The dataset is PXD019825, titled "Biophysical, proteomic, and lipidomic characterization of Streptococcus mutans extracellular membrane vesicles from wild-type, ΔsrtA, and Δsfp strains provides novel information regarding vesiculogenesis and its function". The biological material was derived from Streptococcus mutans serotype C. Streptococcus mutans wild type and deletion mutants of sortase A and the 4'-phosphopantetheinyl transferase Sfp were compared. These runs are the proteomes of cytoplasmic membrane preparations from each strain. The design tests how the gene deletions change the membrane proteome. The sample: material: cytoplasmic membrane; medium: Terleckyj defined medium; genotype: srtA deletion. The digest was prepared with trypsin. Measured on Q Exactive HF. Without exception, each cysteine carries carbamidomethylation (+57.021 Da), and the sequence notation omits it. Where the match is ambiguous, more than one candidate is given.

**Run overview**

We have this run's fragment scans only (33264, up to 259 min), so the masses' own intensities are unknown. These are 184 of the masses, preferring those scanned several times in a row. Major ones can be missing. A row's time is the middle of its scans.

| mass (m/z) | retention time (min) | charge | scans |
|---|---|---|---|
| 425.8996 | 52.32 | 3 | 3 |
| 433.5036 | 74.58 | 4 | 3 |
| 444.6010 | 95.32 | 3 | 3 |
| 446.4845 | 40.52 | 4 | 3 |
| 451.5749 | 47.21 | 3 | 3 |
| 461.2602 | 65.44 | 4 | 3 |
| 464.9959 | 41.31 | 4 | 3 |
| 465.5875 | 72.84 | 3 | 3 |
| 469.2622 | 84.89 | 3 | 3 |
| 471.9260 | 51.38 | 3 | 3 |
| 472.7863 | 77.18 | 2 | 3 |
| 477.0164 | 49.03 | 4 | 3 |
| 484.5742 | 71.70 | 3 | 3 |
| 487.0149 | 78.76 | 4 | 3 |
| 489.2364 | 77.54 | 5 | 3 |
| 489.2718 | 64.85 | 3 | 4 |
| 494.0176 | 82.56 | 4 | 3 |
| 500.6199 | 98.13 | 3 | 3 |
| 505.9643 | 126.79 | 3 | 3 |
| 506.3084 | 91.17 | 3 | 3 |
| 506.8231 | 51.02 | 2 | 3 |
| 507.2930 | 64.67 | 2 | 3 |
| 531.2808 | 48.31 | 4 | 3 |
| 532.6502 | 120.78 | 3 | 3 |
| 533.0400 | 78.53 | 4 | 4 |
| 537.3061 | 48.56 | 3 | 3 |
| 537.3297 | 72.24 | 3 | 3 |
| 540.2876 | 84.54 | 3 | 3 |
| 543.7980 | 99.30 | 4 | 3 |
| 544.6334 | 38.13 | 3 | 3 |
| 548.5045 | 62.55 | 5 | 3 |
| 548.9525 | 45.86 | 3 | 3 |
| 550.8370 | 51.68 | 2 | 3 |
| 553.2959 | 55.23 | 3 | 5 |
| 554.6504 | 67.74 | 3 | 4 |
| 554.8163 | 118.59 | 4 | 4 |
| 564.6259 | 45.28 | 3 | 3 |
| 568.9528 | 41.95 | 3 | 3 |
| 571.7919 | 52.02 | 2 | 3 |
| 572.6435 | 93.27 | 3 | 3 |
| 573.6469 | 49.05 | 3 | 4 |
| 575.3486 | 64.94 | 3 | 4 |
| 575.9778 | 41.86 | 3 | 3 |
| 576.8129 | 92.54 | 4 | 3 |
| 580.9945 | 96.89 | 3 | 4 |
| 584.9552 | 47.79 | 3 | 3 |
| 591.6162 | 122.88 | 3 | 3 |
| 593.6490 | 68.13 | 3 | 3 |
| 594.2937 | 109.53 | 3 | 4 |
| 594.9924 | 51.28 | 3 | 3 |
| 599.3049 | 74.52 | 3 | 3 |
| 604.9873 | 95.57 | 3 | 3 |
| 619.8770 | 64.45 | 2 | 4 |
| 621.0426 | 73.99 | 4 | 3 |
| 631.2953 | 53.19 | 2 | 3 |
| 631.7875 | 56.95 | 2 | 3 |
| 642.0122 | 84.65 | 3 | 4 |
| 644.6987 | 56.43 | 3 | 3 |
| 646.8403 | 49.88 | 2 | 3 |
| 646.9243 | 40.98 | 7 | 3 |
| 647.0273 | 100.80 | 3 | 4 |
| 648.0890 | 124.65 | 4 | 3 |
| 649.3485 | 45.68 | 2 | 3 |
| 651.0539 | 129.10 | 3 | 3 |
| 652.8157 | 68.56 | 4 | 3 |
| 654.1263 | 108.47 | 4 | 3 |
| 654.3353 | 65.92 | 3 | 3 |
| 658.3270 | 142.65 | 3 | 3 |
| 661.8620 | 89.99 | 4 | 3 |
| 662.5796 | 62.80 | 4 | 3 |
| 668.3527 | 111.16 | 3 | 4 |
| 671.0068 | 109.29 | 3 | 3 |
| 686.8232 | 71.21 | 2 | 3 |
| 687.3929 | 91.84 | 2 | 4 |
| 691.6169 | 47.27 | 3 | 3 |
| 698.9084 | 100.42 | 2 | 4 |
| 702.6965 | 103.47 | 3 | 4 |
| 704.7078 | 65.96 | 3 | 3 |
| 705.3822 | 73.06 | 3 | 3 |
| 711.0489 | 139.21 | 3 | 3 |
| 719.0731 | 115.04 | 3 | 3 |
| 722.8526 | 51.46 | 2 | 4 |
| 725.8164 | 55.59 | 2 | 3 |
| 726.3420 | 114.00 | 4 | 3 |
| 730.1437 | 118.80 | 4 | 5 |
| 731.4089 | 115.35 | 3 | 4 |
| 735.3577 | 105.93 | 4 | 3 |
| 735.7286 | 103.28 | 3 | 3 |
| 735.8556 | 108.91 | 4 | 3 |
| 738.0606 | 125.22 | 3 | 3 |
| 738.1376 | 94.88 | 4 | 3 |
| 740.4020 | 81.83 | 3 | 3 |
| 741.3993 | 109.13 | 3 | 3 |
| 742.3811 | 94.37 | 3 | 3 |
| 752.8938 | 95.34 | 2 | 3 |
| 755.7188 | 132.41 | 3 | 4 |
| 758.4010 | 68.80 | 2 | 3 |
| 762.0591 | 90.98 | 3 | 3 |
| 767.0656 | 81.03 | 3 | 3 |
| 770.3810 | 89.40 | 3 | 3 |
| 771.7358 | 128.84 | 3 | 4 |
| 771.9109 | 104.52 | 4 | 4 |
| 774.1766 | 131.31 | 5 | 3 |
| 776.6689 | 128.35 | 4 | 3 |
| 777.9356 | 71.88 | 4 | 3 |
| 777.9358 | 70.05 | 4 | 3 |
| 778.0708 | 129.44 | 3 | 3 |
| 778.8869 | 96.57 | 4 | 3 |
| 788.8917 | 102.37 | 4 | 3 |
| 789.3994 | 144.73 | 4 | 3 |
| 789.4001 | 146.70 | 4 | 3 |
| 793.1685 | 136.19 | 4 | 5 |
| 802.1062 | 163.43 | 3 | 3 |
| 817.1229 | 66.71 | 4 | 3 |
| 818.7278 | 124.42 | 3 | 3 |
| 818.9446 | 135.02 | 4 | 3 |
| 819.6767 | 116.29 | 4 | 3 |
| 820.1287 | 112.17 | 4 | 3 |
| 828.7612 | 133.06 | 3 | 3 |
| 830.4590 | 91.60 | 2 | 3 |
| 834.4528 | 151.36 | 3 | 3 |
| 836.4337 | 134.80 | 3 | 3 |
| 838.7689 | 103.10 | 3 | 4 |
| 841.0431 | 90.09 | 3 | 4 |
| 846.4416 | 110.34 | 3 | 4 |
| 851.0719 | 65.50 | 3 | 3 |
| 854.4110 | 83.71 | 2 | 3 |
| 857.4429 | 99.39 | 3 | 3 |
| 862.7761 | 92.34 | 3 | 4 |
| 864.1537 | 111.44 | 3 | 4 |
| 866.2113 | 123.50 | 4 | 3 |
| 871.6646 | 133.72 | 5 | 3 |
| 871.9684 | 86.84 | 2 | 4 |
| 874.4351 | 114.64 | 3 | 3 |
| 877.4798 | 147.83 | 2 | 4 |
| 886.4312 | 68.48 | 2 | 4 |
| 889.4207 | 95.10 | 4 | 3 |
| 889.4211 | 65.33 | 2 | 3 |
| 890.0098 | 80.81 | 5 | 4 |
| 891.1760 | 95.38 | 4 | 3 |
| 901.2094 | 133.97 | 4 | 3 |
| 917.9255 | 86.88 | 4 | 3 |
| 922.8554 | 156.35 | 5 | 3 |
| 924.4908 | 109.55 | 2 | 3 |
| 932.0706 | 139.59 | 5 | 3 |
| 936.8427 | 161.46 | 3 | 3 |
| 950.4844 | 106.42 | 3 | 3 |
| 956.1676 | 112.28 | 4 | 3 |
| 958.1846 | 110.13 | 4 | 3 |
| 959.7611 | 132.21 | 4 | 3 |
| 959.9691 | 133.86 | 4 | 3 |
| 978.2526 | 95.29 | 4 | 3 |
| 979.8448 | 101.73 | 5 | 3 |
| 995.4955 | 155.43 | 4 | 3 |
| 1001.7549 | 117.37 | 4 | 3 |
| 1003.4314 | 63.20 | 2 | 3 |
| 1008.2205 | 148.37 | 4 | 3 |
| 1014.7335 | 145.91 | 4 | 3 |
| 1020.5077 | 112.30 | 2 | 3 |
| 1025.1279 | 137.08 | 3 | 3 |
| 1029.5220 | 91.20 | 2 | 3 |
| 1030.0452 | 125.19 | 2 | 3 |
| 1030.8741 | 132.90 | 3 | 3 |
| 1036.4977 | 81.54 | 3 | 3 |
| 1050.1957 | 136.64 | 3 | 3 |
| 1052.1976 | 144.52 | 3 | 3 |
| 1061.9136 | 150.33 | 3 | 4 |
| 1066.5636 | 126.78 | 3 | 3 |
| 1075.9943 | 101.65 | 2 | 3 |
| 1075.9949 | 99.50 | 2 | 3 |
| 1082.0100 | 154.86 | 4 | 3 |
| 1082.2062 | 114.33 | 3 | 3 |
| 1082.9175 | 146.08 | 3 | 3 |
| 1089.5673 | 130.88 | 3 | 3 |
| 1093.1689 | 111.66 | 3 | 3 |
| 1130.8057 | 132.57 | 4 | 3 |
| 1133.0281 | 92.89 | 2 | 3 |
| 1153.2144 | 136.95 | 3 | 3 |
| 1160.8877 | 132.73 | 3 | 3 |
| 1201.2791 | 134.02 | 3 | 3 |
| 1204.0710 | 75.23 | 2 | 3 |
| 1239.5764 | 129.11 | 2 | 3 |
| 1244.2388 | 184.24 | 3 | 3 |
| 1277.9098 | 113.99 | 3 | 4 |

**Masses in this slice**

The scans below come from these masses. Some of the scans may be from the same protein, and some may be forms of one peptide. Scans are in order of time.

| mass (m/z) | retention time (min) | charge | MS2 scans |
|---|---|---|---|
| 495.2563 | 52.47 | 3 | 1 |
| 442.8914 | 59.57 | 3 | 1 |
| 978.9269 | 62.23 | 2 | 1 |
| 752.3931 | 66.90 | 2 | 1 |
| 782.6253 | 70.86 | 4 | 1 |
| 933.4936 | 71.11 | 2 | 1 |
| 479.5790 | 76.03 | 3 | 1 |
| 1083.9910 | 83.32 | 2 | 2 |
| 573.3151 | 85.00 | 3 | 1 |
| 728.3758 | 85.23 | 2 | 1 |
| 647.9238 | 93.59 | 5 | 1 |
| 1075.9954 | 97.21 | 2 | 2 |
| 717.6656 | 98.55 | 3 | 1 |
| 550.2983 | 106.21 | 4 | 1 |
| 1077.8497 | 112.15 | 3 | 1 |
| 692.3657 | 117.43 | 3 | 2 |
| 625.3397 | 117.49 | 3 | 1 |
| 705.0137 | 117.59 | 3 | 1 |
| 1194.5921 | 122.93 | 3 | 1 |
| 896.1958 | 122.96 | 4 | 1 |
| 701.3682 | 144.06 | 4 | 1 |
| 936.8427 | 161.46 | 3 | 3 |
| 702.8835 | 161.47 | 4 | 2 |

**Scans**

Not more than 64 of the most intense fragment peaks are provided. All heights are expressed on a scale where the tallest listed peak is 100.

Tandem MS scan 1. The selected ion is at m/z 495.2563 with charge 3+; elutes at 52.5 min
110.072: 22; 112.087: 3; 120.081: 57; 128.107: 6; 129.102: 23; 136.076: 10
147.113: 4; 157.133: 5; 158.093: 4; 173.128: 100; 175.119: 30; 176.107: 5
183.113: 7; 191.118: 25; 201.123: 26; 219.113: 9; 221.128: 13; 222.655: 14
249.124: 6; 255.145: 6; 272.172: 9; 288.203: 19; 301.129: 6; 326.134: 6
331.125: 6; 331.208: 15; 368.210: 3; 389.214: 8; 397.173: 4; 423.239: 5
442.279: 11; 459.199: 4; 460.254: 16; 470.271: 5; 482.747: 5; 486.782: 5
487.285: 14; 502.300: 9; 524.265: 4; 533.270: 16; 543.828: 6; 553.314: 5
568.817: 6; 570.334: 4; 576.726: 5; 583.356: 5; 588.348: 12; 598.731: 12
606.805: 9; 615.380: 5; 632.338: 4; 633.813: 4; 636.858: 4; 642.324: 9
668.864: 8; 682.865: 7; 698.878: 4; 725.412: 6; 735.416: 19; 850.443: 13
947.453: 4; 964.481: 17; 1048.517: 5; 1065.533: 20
Peptide candidates: {"SLAFTNDFKEGVR": "confident"}
From: Trans-2-decenoyl-[acyl-carrier-protein] isomerase (fabM, Q8DSN0)
Peak annotations: 112.087 -> imm R-NH3; 120.081 -> imm F; 158.093 -> y1-NH3; 173.128 -> a2; 175.119 -> y1; 183.113 -> b2-H2O; 191.118 -> int. AF-CO; 201.123 -> b2; 219.113 -> int. AF; 221.128 -> int. FT-CO; 249.124 -> int. FT; 331.125 -> int. TND; 331.208 -> y3; 368.210 -> y6^2+; 460.254 -> y4; 482.747 -> y8^2+; 524.265 -> y9-H2O^2+; 533.270 -> y9^2+; 570.334 -> y5-H2O; 588.348 -> y5; 606.805 -> y10^2+; 633.813 -> y11-NH3^2+; 642.324 -> y11^2+; 735.416 -> y6; 850.443 -> y7; 947.453 -> y8-NH3; 964.481 -> y8; 1048.517 -> y9-NH3; 1065.533 -> y9

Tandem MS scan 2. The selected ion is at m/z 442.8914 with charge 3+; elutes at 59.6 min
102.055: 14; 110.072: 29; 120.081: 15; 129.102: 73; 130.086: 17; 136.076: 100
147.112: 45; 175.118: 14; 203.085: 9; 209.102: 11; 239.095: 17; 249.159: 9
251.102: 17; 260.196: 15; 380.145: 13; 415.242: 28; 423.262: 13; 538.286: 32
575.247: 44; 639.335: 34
Peptide candidates: {"KMAEDLTDYLK": "confident"}
From: UvrABC system protein B (uvrB, Q8CWX7)
Peak annotations: 102.055 -> imm E; 129.102 -> y1-H2O; 130.086 -> y1-NH3; 136.076 -> imm Y; 147.112 -> y1; 203.085 -> int. MA; 260.196 -> y2; 380.145 -> int. TDY; 423.262 -> y3; 538.286 -> y4; 575.247 -> b5; 639.335 -> y5

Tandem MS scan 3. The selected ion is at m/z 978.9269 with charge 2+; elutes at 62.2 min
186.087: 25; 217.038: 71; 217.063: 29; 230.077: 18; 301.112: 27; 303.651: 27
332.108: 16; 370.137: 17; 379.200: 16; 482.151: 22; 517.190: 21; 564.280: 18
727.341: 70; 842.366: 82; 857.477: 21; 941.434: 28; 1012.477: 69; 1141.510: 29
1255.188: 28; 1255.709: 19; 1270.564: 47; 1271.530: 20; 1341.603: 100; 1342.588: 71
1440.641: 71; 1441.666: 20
Peptide candidates: {"ANDSEVAEEAVDYNAMTK": "confident"}
From: UvrABC system protein B (uvrB, Q8CWX7)
Peak annotations: 186.087 -> b2; 230.077 -> int. ND; 301.112 -> b3; 332.108 -> int. DSE; 370.137 -> b4-H2O; 379.200 -> y3; 517.190 -> b5; 564.280 -> y5; 727.341 -> y6; 842.366 -> y7; 941.434 -> y8; 1012.477 -> y9; 1141.510 -> y10; 1270.564 -> y11; 1341.603 -> y12; 1440.641 -> y13

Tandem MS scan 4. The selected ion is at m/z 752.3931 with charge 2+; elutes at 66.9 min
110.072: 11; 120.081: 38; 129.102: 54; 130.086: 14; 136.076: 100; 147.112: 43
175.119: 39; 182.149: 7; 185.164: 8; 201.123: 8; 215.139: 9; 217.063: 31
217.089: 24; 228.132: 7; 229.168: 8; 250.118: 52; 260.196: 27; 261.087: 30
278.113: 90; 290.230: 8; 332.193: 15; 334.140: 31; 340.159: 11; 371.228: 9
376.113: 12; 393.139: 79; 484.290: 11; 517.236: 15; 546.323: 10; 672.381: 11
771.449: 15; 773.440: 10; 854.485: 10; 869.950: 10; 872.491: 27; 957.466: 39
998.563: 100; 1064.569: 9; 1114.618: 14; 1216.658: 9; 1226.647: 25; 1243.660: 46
Peptide candidates: {"NYDLPQNLTINAK": "confident"}
From: Alpha/beta hydrolase (IGS65_002895, A0AAX1K3T3)
Peak annotations: 129.102 -> y1-H2O; 130.086 -> y1-NH3; 136.076 -> imm Y; 147.112 -> y1; 201.123 -> y2-NH3; 215.139 -> int. LT; 228.132 -> int. NL; 250.118 -> a2; 261.087 -> b2-NH3; 278.113 -> b2; 332.193 -> y3; 340.159 -> int. PQN; 376.113 -> b3-NH3; 393.139 -> b3; 546.323 -> y5; 998.563 -> y9

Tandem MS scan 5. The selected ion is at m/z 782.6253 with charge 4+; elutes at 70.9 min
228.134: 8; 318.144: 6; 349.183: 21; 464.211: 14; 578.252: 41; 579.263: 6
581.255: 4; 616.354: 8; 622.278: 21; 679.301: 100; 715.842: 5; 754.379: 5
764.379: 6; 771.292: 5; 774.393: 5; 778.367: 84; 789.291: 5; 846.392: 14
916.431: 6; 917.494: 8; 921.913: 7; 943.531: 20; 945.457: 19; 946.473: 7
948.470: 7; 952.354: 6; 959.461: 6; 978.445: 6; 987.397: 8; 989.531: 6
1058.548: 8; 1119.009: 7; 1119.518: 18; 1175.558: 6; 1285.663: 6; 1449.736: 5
Peptide candidates: {"YPKDQVDVLNLYGDKGDGSDGIVTNDSSR": "probable"}
From: Alpha/beta hydrolase (IGS65_002895, A0AAX1K3T3)
Peak annotations: 228.134 -> int. QV; 349.183 -> y3; 464.211 -> y4; 578.252 -> y5; 679.301 -> y6; 778.367 -> y7; 846.392 -> b7; 921.913 -> y18^2+; 945.457 -> b8; 948.470 -> y9; 978.445 -> y19^2+; 1058.548 -> b9; 1119.009 -> b21^2+; 1175.558 -> b22^2+; 1285.663 -> b11

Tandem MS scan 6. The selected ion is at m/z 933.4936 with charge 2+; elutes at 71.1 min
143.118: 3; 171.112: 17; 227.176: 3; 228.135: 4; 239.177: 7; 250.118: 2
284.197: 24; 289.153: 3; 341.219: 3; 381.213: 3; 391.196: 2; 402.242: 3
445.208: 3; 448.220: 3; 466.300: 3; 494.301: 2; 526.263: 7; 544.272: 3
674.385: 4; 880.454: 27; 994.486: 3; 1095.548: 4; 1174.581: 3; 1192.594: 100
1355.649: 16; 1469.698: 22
Peptide candidates: {"AVILNYPTNPTGVTYSR": "confident"}
From: Aminotransferase (IGS65_007805, A0AAX1K1Z3)
Peak annotations: 143.118 -> a2; 171.112 -> b2; 227.176 -> int. IL; 228.135 -> int. LN; 284.197 -> b3; 341.219 -> int. ILN; 391.196 -> int. LNY; 494.301 -> b5-NH3; 526.263 -> y4; 674.385 -> b6; 880.454 -> y8; 994.486 -> y9; 1095.548 -> y10; 1174.581 -> y11-H2O; 1192.594 -> y11; 1355.649 -> y12; 1469.698 -> y13

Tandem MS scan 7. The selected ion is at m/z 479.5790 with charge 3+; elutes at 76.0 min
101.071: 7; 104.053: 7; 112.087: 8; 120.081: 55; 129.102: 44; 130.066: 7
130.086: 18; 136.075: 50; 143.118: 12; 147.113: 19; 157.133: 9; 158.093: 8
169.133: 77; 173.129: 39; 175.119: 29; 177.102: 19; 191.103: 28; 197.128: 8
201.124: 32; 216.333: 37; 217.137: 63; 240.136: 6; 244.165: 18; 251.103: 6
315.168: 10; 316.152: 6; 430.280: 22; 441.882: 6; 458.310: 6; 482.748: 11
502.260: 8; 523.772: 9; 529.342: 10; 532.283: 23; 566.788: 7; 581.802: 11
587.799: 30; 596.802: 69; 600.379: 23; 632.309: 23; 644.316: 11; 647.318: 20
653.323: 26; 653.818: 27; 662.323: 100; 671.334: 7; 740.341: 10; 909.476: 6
Peptide candidates: {"VFSVGGDLVEMQR": "possible"}
From: Trans-2-decenoyl-[acyl-carrier-protein] isomerase (fabM, Q8DSN0), if the peptide is right
Peak annotations: 101.071 -> imm Q; 104.053 -> imm M; 112.087 -> imm R-NH3; 120.081 -> imm F; 158.093 -> y1-NH3; 175.119 -> y1; 644.316 -> b7-H2O; 662.323 -> b7

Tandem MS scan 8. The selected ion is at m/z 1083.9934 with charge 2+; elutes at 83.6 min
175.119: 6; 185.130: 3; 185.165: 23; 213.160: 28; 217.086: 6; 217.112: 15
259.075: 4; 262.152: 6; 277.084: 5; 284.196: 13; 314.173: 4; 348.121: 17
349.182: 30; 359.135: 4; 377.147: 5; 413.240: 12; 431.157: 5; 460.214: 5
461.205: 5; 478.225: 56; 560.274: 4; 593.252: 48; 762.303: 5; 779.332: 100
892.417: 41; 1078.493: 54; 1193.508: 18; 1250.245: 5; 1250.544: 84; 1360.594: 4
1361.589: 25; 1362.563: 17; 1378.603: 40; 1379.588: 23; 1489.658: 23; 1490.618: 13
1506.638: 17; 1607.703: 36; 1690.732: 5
Peptide candidates: {"VLAEM(ox)TQQGDWIWDESSR": "confident"}
From: Levansucrase (ftf, P11701)
Peak annotations: 175.119 -> y1; 185.130 -> int. LA; 185.165 -> a2; 213.160 -> b2; 259.075 -> int. EM(ox)-H2O; 262.152 -> y2; 277.084 -> int. EM(ox); 284.196 -> b3; 314.173 -> int. LAE; 348.121 -> int. AEM(ox); 349.182 -> y3; 359.135 -> int. GDW; 377.147 -> int. M(ox)TQ; 413.240 -> b4; 431.157 -> int. WDE; 460.214 -> y4-H2O; 461.205 -> int. LAEM(ox); 478.225 -> y4; 560.274 -> b5; 593.252 -> y5; 762.303 -> y6-NH3; 779.332 -> y6; 892.417 -> y7; 1078.493 -> y8; 1250.544 -> y10; 1360.594 -> y11-H2O; 1378.603 -> y11; 1607.703 -> y13

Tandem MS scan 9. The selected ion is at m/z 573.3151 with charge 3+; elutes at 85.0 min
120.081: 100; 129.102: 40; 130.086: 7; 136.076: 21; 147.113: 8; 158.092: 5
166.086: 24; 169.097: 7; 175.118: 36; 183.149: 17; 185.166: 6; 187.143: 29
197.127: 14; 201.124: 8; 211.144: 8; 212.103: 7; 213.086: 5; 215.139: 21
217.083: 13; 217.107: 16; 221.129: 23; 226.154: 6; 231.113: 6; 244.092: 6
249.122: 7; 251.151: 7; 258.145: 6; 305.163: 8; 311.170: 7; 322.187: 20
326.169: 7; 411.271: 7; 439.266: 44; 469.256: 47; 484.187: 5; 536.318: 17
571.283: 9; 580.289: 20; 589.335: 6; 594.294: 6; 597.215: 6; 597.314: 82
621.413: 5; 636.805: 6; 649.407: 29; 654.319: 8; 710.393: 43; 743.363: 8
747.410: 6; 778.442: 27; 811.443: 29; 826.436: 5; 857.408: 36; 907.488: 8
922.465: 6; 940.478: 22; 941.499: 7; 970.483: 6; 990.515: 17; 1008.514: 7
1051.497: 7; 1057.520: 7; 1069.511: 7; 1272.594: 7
Peptide candidates: {"KPNVPIEETLQFFR": "confident"}
From: Uncharacterized protein (IGS65_004135, A0AAX1K4L5)
Peak annotations: 120.081 -> imm F; 158.092 -> y1-NH3; 175.118 -> y1; 183.149 -> int. PI-CO; 187.143 -> int. TL-CO; 197.127 -> int. VP; 211.144 -> int. PI; 212.103 -> int. PN; 215.139 -> int. TL; 226.154 -> b2; 305.163 -> y2-NH3; 311.170 -> int. PNV; 322.187 -> y2; 411.271 -> a4; 439.266 -> b4; 469.256 -> y3; 536.318 -> b5; 580.289 -> y4-NH3; 597.314 -> y4; 649.407 -> b6; 710.393 -> y5; 778.442 -> b7; 811.443 -> y6; 907.488 -> b8; 922.465 -> y7-H2O; 940.478 -> y7; 990.515 -> b9-H2O

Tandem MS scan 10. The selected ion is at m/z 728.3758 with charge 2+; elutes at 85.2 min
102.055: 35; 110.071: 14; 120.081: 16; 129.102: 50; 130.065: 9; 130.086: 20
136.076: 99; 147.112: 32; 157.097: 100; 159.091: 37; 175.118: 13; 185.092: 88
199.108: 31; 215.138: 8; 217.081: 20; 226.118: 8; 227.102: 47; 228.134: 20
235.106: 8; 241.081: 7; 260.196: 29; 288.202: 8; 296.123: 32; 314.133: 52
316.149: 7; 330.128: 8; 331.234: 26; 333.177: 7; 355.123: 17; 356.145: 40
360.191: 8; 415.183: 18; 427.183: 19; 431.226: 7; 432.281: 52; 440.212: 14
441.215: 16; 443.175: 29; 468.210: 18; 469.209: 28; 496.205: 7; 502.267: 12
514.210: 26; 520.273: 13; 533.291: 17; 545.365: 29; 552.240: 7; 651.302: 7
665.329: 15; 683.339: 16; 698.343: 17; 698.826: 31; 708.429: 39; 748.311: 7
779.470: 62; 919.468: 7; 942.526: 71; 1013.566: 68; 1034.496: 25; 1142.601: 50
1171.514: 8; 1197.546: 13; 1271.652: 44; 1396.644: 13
Peptide candidates: {"SPEEAYAYLTALK": "probable"}
From: Aspartyl/glutamyl-tRNA(Asn/Gln) amidotransferase subunit B (gatB, Q8DSG6)
Peak annotations: 102.055 -> imm E; 129.102 -> y1-H2O; 130.086 -> y1-NH3; 136.076 -> imm Y; 147.112 -> y1; 157.097 -> a2; 185.092 -> b2; 199.108 -> int. PE-CO; 215.138 -> int. LT; 227.102 -> int. PE; 235.106 -> int. AY; 260.196 -> y2; 296.123 -> b3-H2O; 314.133 -> b3; 330.128 -> int. EEA; 331.234 -> y3; 356.145 -> int. PEE; 415.183 -> a4; 427.183 -> int. PEEA; 432.281 -> y4; 443.175 -> b4; 469.209 -> int. AYAY; 496.205 -> b5-H2O; 514.210 -> b5; 545.365 -> y5; 708.429 -> y6; 748.311 -> b7; 779.470 -> y7; 942.526 -> y8; 1013.566 -> y9; 1142.601 -> y10; 1271.652 -> y11

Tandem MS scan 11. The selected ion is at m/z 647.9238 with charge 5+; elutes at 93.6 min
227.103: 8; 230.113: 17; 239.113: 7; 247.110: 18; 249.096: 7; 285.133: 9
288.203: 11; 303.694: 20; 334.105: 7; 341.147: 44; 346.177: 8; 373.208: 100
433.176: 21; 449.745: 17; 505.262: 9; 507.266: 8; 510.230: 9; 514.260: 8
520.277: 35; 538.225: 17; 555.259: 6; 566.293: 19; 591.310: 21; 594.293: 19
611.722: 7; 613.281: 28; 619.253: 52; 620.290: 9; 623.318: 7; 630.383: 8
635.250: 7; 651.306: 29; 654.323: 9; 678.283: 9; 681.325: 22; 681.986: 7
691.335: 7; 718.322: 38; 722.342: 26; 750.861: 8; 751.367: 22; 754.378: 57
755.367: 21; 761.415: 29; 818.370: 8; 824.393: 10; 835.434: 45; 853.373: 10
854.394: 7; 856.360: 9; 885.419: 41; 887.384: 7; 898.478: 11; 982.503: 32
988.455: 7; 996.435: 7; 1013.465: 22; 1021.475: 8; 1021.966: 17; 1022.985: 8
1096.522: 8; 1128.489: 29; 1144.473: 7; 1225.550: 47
Peptide candidates: {"VLGEVDHLAIFPATHFMTNDEHMEVAIAK": "possible"}
From: UvrABC system protein B (uvrB, Q8CWX7), if the peptide is right
Peak annotations: 449.745 -> y8^2+; 505.262 -> y9-H2O^2+; 514.260 -> y9^2+; 620.290 -> y11-NH3^2+; 630.383 -> y6; 681.325 -> y18^3+; 761.415 -> y7; 818.370 -> y14^2+; 898.478 -> y8; 1021.475 -> y18^2+; 1096.522 -> b20-NH3^2+
Apparently also in the isolation window: VM(ox)ADWVPDQMYAFPEK, charge 3, m/z 648.29; its peaks: 247.110 -> b2; 373.208 -> y3; 433.176 -> b4; 520.277 -> y4; 591.310 -> y5; 619.253 -> b5; 718.322 -> b6; 754.378 -> y6; 885.419 -> y7; 1225.550 -> y10

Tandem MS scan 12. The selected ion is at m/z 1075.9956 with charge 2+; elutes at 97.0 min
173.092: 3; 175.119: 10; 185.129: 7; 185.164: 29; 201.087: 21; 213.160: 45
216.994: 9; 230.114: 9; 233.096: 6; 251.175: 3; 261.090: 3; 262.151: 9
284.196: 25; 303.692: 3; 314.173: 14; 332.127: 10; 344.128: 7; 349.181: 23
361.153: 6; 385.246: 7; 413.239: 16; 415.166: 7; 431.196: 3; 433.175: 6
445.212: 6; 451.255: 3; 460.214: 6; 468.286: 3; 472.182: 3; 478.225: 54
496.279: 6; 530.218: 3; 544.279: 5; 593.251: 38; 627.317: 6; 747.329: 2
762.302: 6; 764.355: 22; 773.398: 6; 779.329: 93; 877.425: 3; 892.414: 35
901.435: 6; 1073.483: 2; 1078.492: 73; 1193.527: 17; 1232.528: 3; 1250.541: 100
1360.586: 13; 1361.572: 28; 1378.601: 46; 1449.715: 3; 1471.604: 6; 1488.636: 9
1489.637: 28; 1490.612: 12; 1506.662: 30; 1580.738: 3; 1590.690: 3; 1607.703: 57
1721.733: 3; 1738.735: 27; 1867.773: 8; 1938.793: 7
Compared with scan 8, this peptide measures about 16.00 Da lighter. Shared peaks include that scan's y4, y5, y6, y7, y8, y10, y11 and y13. Shifted by that mass: that scan's b5 to 544.279.
Peptide candidates: {"VLAEMTQQGDWIWDESSR": "confident"}
From: Levansucrase (ftf, P11701)
Peak annotations: 173.092 -> int. AE-CO; 175.119 -> y1; 185.129 -> int. LA; 185.164 -> a2; 201.087 -> int. AE; 213.160 -> b2; 230.114 -> int. TQ; 233.096 -> int. MT; 261.090 -> int. EM; 262.151 -> y2; 284.196 -> b3; 314.173 -> int. LAE; 332.127 -> int. AEM; 349.181 -> y3; 361.153 -> int. MTQ; 385.246 -> a4; 413.239 -> b4; 433.175 -> int. AEMT; 445.212 -> int. LAEM; 460.214 -> y4-H2O; 478.225 -> y4; 544.279 -> b5; 593.251 -> y5; 627.317 -> b6-H2O; 762.302 -> y6-NH3; 779.329 -> y6; 892.414 -> y7; 901.435 -> b8; 1073.483 -> b10; 1078.492 -> y8; 1193.527 -> y9; 1232.528 -> y10-H2O; 1250.541 -> y10; 1360.586 -> y11-H2O; 1361.572 -> y11-NH3; 1378.601 -> y11; 1488.636 -> y12-H2O; 1489.637 -> y12-NH3; 1506.662 -> y12; 1590.690 -> y13-NH3; 1607.703 -> y13; 1721.733 -> y14-NH3; 1738.735 -> y14; 1867.773 -> y15

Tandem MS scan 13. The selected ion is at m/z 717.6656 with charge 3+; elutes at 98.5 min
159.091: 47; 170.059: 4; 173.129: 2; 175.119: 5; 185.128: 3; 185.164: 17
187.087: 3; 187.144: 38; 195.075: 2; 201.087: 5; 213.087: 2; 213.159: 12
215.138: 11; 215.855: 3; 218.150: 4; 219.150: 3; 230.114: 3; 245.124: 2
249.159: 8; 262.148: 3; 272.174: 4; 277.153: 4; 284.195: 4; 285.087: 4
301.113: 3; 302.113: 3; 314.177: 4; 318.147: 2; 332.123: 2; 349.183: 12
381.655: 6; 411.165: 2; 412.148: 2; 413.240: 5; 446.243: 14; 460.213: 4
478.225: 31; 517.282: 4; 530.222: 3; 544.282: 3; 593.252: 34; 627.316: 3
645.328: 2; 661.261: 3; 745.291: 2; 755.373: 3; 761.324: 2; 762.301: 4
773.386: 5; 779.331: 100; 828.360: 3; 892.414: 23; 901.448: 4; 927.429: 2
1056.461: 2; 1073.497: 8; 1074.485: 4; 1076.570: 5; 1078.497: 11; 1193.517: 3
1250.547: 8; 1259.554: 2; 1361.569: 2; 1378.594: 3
Same neutral mass as scan 12, in a different charge state, but 2 min later. Recurring here: scan 12's y4, y5, y6, y7, y8, y9, y10 and y11.
Peptide candidates: {"VLAEMTQQGDWIWDESSR": "confident"}
From: Levansucrase (ftf, P11701)
Peak annotations: 159.091 -> imm W; 175.119 -> y1; 185.128 -> int. LA; 185.164 -> a2; 201.087 -> int. AE; 213.159 -> b2; 230.114 -> int. TQ; 245.124 -> y2-NH3; 262.148 -> y2; 284.195 -> b3; 301.113 -> int. QGD; 302.113 -> int. DW; 349.183 -> y3; 381.655 -> y6-NH3^2+; 413.240 -> b4; 460.213 -> y4-H2O; 478.225 -> y4; 544.282 -> b5; 593.252 -> y5; 627.316 -> b6-H2O; 645.328 -> b6; 755.373 -> b7-H2O; 761.324 -> y6-H2O; 762.301 -> y6-NH3; 773.386 -> b7; 779.331 -> y6; 892.414 -> y7; 901.448 -> b8; 1056.461 -> b10-NH3; 1073.497 -> b10; 1078.497 -> y8; 1193.517 -> y9; 1250.547 -> y10; 1259.554 -> b11; 1361.569 -> y11-NH3; 1378.594 -> y11

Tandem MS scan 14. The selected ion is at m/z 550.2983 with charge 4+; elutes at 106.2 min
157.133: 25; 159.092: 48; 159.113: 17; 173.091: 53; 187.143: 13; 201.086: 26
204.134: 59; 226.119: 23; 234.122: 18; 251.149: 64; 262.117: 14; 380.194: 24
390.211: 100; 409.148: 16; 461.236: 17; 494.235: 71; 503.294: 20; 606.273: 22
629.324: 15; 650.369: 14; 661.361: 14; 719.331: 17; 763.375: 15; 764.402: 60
Peptide candidates: {"LHENPQVDKFLINFLWGK": "confident"}
From: Alpha/beta hydrolase (IGS65_002895, A0AAX1K3T3)
Peak annotations: 159.092 -> imm W; 204.134 -> y2; 226.119 -> int. PQ; 234.122 -> int. NF-CO; 251.149 -> b2; 262.117 -> int. NF; 380.194 -> b3; 390.211 -> y3; 494.235 -> b4; 503.294 -> y4; 650.369 -> y5; 661.361 -> b11^2+; 764.402 -> y6

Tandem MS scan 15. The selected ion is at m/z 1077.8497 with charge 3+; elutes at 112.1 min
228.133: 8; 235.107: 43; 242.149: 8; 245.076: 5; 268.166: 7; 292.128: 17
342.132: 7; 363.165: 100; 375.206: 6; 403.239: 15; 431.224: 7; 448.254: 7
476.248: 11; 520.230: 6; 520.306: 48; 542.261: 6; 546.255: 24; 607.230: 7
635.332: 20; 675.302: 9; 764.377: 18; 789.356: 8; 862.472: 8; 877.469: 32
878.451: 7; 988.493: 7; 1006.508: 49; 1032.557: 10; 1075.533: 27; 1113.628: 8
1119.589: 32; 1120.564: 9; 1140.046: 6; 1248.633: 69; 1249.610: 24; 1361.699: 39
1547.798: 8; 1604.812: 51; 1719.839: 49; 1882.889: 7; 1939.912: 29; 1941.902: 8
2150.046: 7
Peptide candidates: {"AYQISQFDEPIGYN(deam)GWIEIELEDGSTKK": "confident"}
From: Aspartyl/glutamyl-tRNA(Asn/Gln) amidotransferase subunit B (gatB, Q8DSG6)
Peak annotations: 235.107 -> b2; 242.149 -> int. QI; 245.076 -> int. DE; 268.166 -> int. PIG; 292.128 -> int. YQ; 363.165 -> b3; 431.224 -> int. PIGY; 448.254 -> a4; 476.248 -> b4; 520.306 -> y5; 546.255 -> b5-NH3; 635.332 -> y6; 764.377 -> y7; 877.469 -> y8; 988.493 -> y9-H2O; 1006.508 -> y9; 1075.533 -> y19^2+; 1119.589 -> y10; 1140.046 -> y20^2+; 1248.633 -> y11; 1361.699 -> y12; 1547.798 -> y13; 1604.812 -> y14; 1719.839 -> y15; 1882.889 -> y16; 1939.912 -> y17; 2150.046 -> y19

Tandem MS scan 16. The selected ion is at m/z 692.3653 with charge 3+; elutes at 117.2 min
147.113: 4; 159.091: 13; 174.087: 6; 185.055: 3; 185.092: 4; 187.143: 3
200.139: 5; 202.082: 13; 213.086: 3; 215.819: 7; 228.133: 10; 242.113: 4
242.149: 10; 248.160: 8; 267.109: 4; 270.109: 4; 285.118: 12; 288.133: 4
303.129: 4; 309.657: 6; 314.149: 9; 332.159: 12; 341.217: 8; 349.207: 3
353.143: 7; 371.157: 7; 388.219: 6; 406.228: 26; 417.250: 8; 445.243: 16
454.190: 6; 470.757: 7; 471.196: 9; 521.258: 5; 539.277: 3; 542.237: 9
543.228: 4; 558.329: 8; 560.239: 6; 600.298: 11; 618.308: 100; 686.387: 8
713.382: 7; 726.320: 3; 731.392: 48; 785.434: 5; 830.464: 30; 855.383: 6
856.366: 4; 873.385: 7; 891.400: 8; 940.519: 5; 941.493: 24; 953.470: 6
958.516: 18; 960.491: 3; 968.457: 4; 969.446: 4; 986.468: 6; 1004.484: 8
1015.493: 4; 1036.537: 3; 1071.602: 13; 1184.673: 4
Peptide candidates: {"NSTWAPSFLIQVLPDGTTK": "confident"}
From: Levansucrase (ftf, P11701)
Peak annotations: 147.113 -> y1; 159.091 -> imm W; 174.087 -> a2; 185.055 -> b2-NH3; 185.092 -> int. PS; 200.139 -> int. QV-CO; 202.082 -> b2; 213.086 -> int. PD; 228.133 -> int. QV; 242.149 -> int. IQ; 248.160 -> y2; 270.109 -> int. PDG; 285.118 -> b3-H2O; 288.133 -> int. TW; 303.129 -> b3; 309.657 -> y6^2+; 314.149 -> int. PSF-H2O; 332.159 -> int. PSF; 341.217 -> int. IQV; 349.207 -> y3; 371.157 -> int. PDGT; 388.219 -> y4-H2O; 406.228 -> y4; 445.243 -> int. PSFL; 470.757 -> y9-H2O^2+; 471.196 -> b4-H2O; 521.258 -> y5; 542.237 -> b5-H2O; 558.329 -> int. PSFLI; 560.239 -> b5; 600.298 -> y6-H2O; 618.308 -> y6; 686.387 -> int. PSFLIQ; 713.382 -> y7-H2O; 726.320 -> b7-H2O; 731.392 -> y7; 785.434 -> y15-NH3^2+; 830.464 -> y8; 873.385 -> b8-H2O; 891.400 -> b8; 941.493 -> y9-NH3; 958.516 -> y9; 986.468 -> b9-H2O; 1004.484 -> b9; 1071.602 -> y10

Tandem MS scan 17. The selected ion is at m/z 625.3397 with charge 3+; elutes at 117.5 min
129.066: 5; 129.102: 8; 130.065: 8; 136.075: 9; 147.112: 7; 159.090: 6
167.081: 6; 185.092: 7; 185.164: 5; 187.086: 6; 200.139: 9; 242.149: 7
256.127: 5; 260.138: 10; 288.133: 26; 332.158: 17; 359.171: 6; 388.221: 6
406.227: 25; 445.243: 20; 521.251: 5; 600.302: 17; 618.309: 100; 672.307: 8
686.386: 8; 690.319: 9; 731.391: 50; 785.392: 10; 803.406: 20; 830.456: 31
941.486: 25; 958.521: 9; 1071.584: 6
Against scan 16, the neutral mass is about 201.08 Da lighter. The peaks in common include that scan's y1, y4, y5, y6, y7, y8 and y9. Moved by the same mass: that scan's b5 to 359.171 (b3 here), b8 to 690.319 (b6 here), b9 to 803.406 (b7 here).
Peptide candidates: {"TWAPSFLIQVLPDGTTK": "confident"}
From: Levansucrase (ftf, P11701)
Peak annotations: 129.102 -> y1-H2O; 147.112 -> y1; 159.090 -> imm W; 167.081 -> int. PS-H2O; 185.092 -> int. PS; 242.149 -> int. IQ; 256.127 -> int. APS; 260.138 -> a2; 288.133 -> b2; 332.158 -> int. PSF; 359.171 -> b3; 388.221 -> y4-H2O; 406.227 -> y4; 445.243 -> int. PSFL; 521.251 -> y5; 600.302 -> y6-H2O; 618.309 -> y6; 672.307 -> b6-H2O; 686.386 -> int. PSFLIQ; 690.319 -> b6; 731.391 -> y7; 785.392 -> b7-H2O; 803.406 -> b7; 830.456 -> y8; 941.486 -> y9-NH3; 958.521 -> y9

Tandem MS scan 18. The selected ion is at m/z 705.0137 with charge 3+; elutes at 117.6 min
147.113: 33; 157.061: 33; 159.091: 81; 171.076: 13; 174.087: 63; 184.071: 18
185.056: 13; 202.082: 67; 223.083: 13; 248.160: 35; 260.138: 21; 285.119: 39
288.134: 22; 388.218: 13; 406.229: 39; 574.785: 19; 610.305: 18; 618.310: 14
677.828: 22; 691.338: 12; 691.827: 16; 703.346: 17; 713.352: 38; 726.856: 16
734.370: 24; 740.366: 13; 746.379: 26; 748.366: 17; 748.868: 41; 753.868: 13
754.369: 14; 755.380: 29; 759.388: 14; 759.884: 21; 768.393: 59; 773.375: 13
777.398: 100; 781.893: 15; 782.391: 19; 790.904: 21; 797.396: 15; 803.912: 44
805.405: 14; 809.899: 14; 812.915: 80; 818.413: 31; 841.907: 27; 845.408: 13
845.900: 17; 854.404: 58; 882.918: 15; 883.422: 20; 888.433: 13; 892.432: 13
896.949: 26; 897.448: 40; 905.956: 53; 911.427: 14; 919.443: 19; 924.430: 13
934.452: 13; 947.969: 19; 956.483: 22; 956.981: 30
Peptide candidates: {"NSTWAPSFLIQVLPDGTTK with a calcium ion in place of two protons (+37.947 Da); the site is not settled": "possible"}
From: Levansucrase (ftf, P11701), if the peptide is right
Peak annotations: 147.113 -> y1; 159.091 -> imm W; 174.087 -> a2; 184.071 -> b2-H2O; 185.056 -> b2-NH3; 202.082 -> b2; 248.160 -> y2; 260.138 -> int. TW-CO; 285.119 -> b3-H2O; 288.134 -> int. TW; 388.218 -> y4-H2O; 406.229 -> y4; 768.393 -> y14-H2O^2+; 777.398 -> y14^2+; 803.912 -> y15-H2O^2+; 812.915 -> y15^2+; 896.949 -> y16-H2O^2+; 897.448 -> y16-NH3^2+; 905.956 -> y16^2+; 947.969 -> y17-NH3^2+; 956.483 -> y17^2+; 956.981 -> y17^2+ iso1

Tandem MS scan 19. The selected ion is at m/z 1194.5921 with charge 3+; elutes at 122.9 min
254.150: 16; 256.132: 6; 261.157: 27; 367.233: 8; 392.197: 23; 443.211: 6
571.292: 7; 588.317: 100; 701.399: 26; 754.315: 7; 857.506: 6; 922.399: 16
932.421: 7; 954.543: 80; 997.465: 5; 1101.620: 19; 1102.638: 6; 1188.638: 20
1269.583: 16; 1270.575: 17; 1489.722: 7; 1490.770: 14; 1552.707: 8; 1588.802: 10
Peptide candidates: {"IFSPAPAHFGEDPNANTNIVDWSFPGVLPVMNK": "probable"}
From: Aspartyl/glutamyl-tRNA(Asn/Gln) amidotransferase subunit B (gatB, Q8DSG6)
Peak annotations: 254.150 -> int. PGV; 261.157 -> b2; 367.233 -> int. PGVL; 392.197 -> y3; 571.292 -> y5-NH3; 588.317 -> y5; 701.399 -> y6; 857.506 -> y8; 932.421 -> b18-NH3^2+; 954.543 -> y9; 997.465 -> b19^2+; 1101.620 -> y10; 1188.638 -> y11; 1269.583 -> b12; 1270.575 -> b12 iso1; 1489.722 -> y13; 1588.802 -> y14

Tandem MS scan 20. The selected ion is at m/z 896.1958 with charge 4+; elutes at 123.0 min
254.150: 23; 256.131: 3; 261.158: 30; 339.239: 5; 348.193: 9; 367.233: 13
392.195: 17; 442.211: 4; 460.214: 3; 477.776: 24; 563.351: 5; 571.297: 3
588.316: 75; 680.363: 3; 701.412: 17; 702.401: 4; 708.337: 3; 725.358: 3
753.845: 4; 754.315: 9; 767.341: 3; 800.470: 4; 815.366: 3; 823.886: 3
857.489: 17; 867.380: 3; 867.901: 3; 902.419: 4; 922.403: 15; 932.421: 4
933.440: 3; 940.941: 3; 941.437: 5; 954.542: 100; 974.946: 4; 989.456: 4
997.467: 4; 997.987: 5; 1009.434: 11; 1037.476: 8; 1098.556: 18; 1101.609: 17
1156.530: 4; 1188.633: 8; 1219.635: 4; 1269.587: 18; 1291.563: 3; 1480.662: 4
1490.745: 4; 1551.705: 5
Same neutral mass as scan 19, in a different charge state and at about the same time. Recurring here: that scan's b19^2+, y3, y5, y6, y8, y9, y10 and y11.
Peptide candidates: {"IFSPAPAHFGEDPNANTNIVDWSFPGVLPVMNK": "probable"}
From: Aspartyl/glutamyl-tRNA(Asn/Gln) amidotransferase subunit B (gatB, Q8DSG6)
Peak annotations: 254.150 -> int. PGV; 256.131 -> int. SPA; 261.158 -> b2; 348.193 -> b3; 367.233 -> int. PGVL; 392.195 -> y3; 442.211 -> int. PVMN; 477.776 -> y9^2+; 563.351 -> int. PGVLPV; 571.297 -> y5-NH3; 588.316 -> y5; 701.412 -> y6; 800.470 -> y7; 857.489 -> y8; 932.421 -> b18-NH3^2+; 940.941 -> b18^2+; 941.437 -> b18^2+ iso1; 954.542 -> y9; 997.467 -> b19^2+; 1101.609 -> y10; 1188.633 -> y11; 1269.587 -> b12; 1480.662 -> b14; 1551.705 -> b15

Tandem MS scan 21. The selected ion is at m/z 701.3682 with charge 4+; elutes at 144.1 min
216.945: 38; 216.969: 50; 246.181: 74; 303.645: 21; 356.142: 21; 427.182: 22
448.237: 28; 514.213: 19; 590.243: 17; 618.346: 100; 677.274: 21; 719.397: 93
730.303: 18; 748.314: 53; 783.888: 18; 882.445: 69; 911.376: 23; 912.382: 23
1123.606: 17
Peptide candidates: {"SPEEAYAYLTALKEIIQYTGISDVK": "probable"}
From: Aspartyl/glutamyl-tRNA(Asn/Gln) amidotransferase subunit B (gatB, Q8DSG6)
Peak annotations: 246.181 -> y2; 356.142 -> int. PEE; 427.182 -> int. PEEA; 448.237 -> y4; 514.213 -> b5; 590.243 -> int. PEEAY; 618.346 -> y6; 677.274 -> b6; 719.397 -> y7; 730.303 -> b7-H2O; 748.314 -> b7; 783.888 -> b14^2+; 882.445 -> y8; 911.376 -> b8; 912.382 -> b8 iso1; 1123.606 -> y10

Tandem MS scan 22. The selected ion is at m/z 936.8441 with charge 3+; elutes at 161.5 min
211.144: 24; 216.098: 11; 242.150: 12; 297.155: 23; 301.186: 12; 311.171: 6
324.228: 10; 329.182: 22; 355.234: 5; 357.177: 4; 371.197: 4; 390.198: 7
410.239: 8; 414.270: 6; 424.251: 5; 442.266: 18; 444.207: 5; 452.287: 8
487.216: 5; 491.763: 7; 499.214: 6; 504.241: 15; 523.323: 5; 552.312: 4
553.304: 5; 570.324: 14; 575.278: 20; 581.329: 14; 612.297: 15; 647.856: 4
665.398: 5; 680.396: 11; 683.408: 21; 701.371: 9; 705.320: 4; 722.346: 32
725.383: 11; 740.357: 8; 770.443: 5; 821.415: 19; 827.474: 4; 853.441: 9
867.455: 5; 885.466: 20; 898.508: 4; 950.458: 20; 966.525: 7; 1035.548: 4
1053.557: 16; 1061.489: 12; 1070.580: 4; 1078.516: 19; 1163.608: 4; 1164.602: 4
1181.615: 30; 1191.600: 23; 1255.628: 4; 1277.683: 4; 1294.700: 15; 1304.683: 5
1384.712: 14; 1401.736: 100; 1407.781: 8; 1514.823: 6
Peptide candidates: {"SAGLIQISDPAQLLPIIQEVFANNEK": "confident"}
From: Aspartyl/glutamyl-tRNA(Asn/Gln) amidotransferase subunit B (gatB, Q8DSG6)
Peak annotations: 211.144 -> int. LP; 216.098 -> b3; 242.150 -> int. IQ; 297.155 -> int. PAQ; 301.186 -> a4; 311.171 -> b4-H2O; 324.228 -> int. LLP; 329.182 -> b4; 355.234 -> int. LIQ; 357.177 -> int. QEV; 390.198 -> y3; 410.239 -> int. PAQL; 414.270 -> a5; 424.251 -> b5-H2O; 442.266 -> b5; 444.207 -> int. QISD; 452.287 -> int. QLLP; 487.216 -> y4-NH3; 504.241 -> y4; 523.323 -> int. PAQLL; 552.312 -> b6-H2O; 570.324 -> b6; 575.278 -> y5; 581.329 -> int. PIIQE; 665.398 -> b7-H2O; 680.396 -> int. PIIQEV; 683.408 -> b7; 701.371 -> y12^2+; 705.320 -> y6-NH3; 722.346 -> y6; 770.443 -> b8; 821.415 -> y7; 867.455 -> b9-H2O; 885.466 -> b9; 950.458 -> y8; 1035.548 -> b11-H2O; 1053.557 -> b11; 1061.489 -> y9-NH3; 1078.516 -> y9; 1163.608 -> b12-H2O; 1164.602 -> b12-H2O iso1; 1181.615 -> b12; 1191.600 -> y10; 1277.683 -> b13-NH3; 1294.700 -> b13; 1304.683 -> y11; 1384.712 -> y12-NH3; 1401.736 -> y12; 1407.781 -> b14; 1514.823 -> y13

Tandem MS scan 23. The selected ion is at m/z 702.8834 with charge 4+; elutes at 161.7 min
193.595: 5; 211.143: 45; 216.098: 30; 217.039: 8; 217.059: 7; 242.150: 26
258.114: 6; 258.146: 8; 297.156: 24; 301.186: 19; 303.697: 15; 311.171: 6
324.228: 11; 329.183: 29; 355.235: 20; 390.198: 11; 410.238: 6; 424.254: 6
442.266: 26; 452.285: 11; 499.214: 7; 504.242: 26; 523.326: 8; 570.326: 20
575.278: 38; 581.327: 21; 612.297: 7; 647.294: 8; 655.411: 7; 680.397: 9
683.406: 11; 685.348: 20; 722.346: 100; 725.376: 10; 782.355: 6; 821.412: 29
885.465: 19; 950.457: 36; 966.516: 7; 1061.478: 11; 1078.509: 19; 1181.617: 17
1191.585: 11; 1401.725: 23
The same neutral mass as scan 22, in a different charge state and at about the same time. Recurring here: scan 22's y4, y5, y6, y7, y8, y9, y10 and y12.
Peptide candidates: {"SAGLIQISDPAQLLPIIQEVFANNEK": "confident"}
From: Aspartyl/glutamyl-tRNA(Asn/Gln) amidotransferase subunit B (gatB, Q8DSG6)
Peak annotations: 211.143 -> int. LP; 216.098 -> b3; 242.150 -> int. IQ; 258.146 -> y2-H2O; 297.156 -> int. PAQ; 301.186 -> a4; 311.171 -> b4-H2O; 324.228 -> int. LLP; 329.183 -> b4; 355.235 -> int. LIQ; 390.198 -> y3; 410.238 -> int. PAQL; 424.254 -> b5-H2O; 442.266 -> b5; 452.285 -> int. QLLP; 504.242 -> y4; 523.326 -> int. PAQLL; 570.326 -> b6; 575.278 -> y5; 581.327 -> int. PIIQE; 655.411 -> a7; 680.397 -> int. PIIQEV; 683.406 -> b7; 722.346 -> y6; 821.412 -> y7; 885.465 -> b9; 950.457 -> y8; 1061.478 -> y9-NH3; 1078.509 -> y9; 1181.617 -> b12; 1191.585 -> y10; 1401.725 -> y12

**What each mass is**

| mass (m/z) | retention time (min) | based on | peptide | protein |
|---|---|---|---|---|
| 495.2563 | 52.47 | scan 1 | SLAFTNDFKEGVR | fabM |
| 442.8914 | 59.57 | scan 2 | KMAEDLTDYLK | uvrB |
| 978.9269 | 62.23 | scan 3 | ANDSEVAEEAVDYNAMTK | uvrB |
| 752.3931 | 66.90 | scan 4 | NYDLPQNLTINAK | Alpha/beta hydrolase (A0AAX1K3T3) |
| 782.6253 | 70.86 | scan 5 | YPKDQVDVLNLYGDKGDGSDGIVTNDSSR | Alpha/beta hydrolase (A0AAX1K3T3) |
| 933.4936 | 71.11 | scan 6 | AVILNYPTNPTGVTYSR | Aminotransferase (A0AAX1K1Z3) |
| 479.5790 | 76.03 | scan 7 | VFSVGGDLVEMQR (uncertain) | fabM, if the peptide is right |
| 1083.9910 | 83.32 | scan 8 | VLAEM(ox)TQQGDWIWDESSR | ftf |
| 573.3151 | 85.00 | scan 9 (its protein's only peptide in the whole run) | KPNVPIEETLQFFR | Uncharacterized protein (A0AAX1K4L5) (rests on one peptide) |
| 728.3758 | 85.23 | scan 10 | SPEEAYAYLTALK | gatB |
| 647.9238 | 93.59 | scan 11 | VLGEVDHLAIFPATHFMTNDEHMEVAIAK (uncertain) | uvrB, if the peptide is right |
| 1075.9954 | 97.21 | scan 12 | VLAEMTQQGDWIWDESSR | ftf |
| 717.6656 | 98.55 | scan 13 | VLAEMTQQGDWIWDESSR | ftf |
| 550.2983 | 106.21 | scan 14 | LHENPQVDKFLINFLWGK | Alpha/beta hydrolase (A0AAX1K3T3) |
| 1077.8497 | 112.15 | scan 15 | AYQISQFDEPIGYN(deam)GWIEIELEDGSTKK | gatB |
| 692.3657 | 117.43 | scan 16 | NSTWAPSFLIQVLPDGTTK | ftf |
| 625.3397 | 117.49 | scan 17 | TWAPSFLIQVLPDGTTK | ftf |
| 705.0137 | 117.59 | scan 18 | NSTWAPSFLIQVLPDGTTK + a calcium ion in place of two protons (+37.947 Da) (site open) (only a guess) | ftf, if the peptide is right |
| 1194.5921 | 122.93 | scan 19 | IFSPAPAHFGEDPNANTNIVDWSFPGVLPVMNK | gatB |
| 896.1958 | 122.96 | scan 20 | IFSPAPAHFGEDPNANTNIVDWSFPGVLPVMNK | gatB |
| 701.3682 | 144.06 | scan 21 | SPEEAYAYLTALKEIIQYTGISDVK | gatB |
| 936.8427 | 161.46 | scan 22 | SAGLIQISDPAQLLPIIQEVFANNEK | gatB |
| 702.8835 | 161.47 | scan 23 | SAGLIQISDPAQLLPIIQEVFANNEK | gatB |

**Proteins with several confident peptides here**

- Scans 2 and 3: 2 peptides of UvrABC system protein B (uvrB, Q8CWX7). These scans cover residues 461-471 and 606-623 of its 663 residues. Scan 11 may belong here too.
- Scans 4, 5 and 14: 3 peptides of Alpha/beta hydrolase (IGS65_002895, A0AAX1K3T3). These scans cover residues 175-187, 208-236 and 264-281 of its 281 residues.
- Scans 8, 12, 13, 16 and 17: 3 peptides of Levansucrase (ftf, P11701). These scans cover residues 607-643 of its 795 residues. Scan 18 may belong here too.
- Scans 10, 15, 19, 20, 21, 22 and 23: 5 peptides of Aspartyl/glutamyl-tRNA(Asn/Gln) amidotransferase subunit B (gatB, Q8DSG6). These scans cover residues 21-53, 89-116, 161-185 and 408-433 of its 479 residues.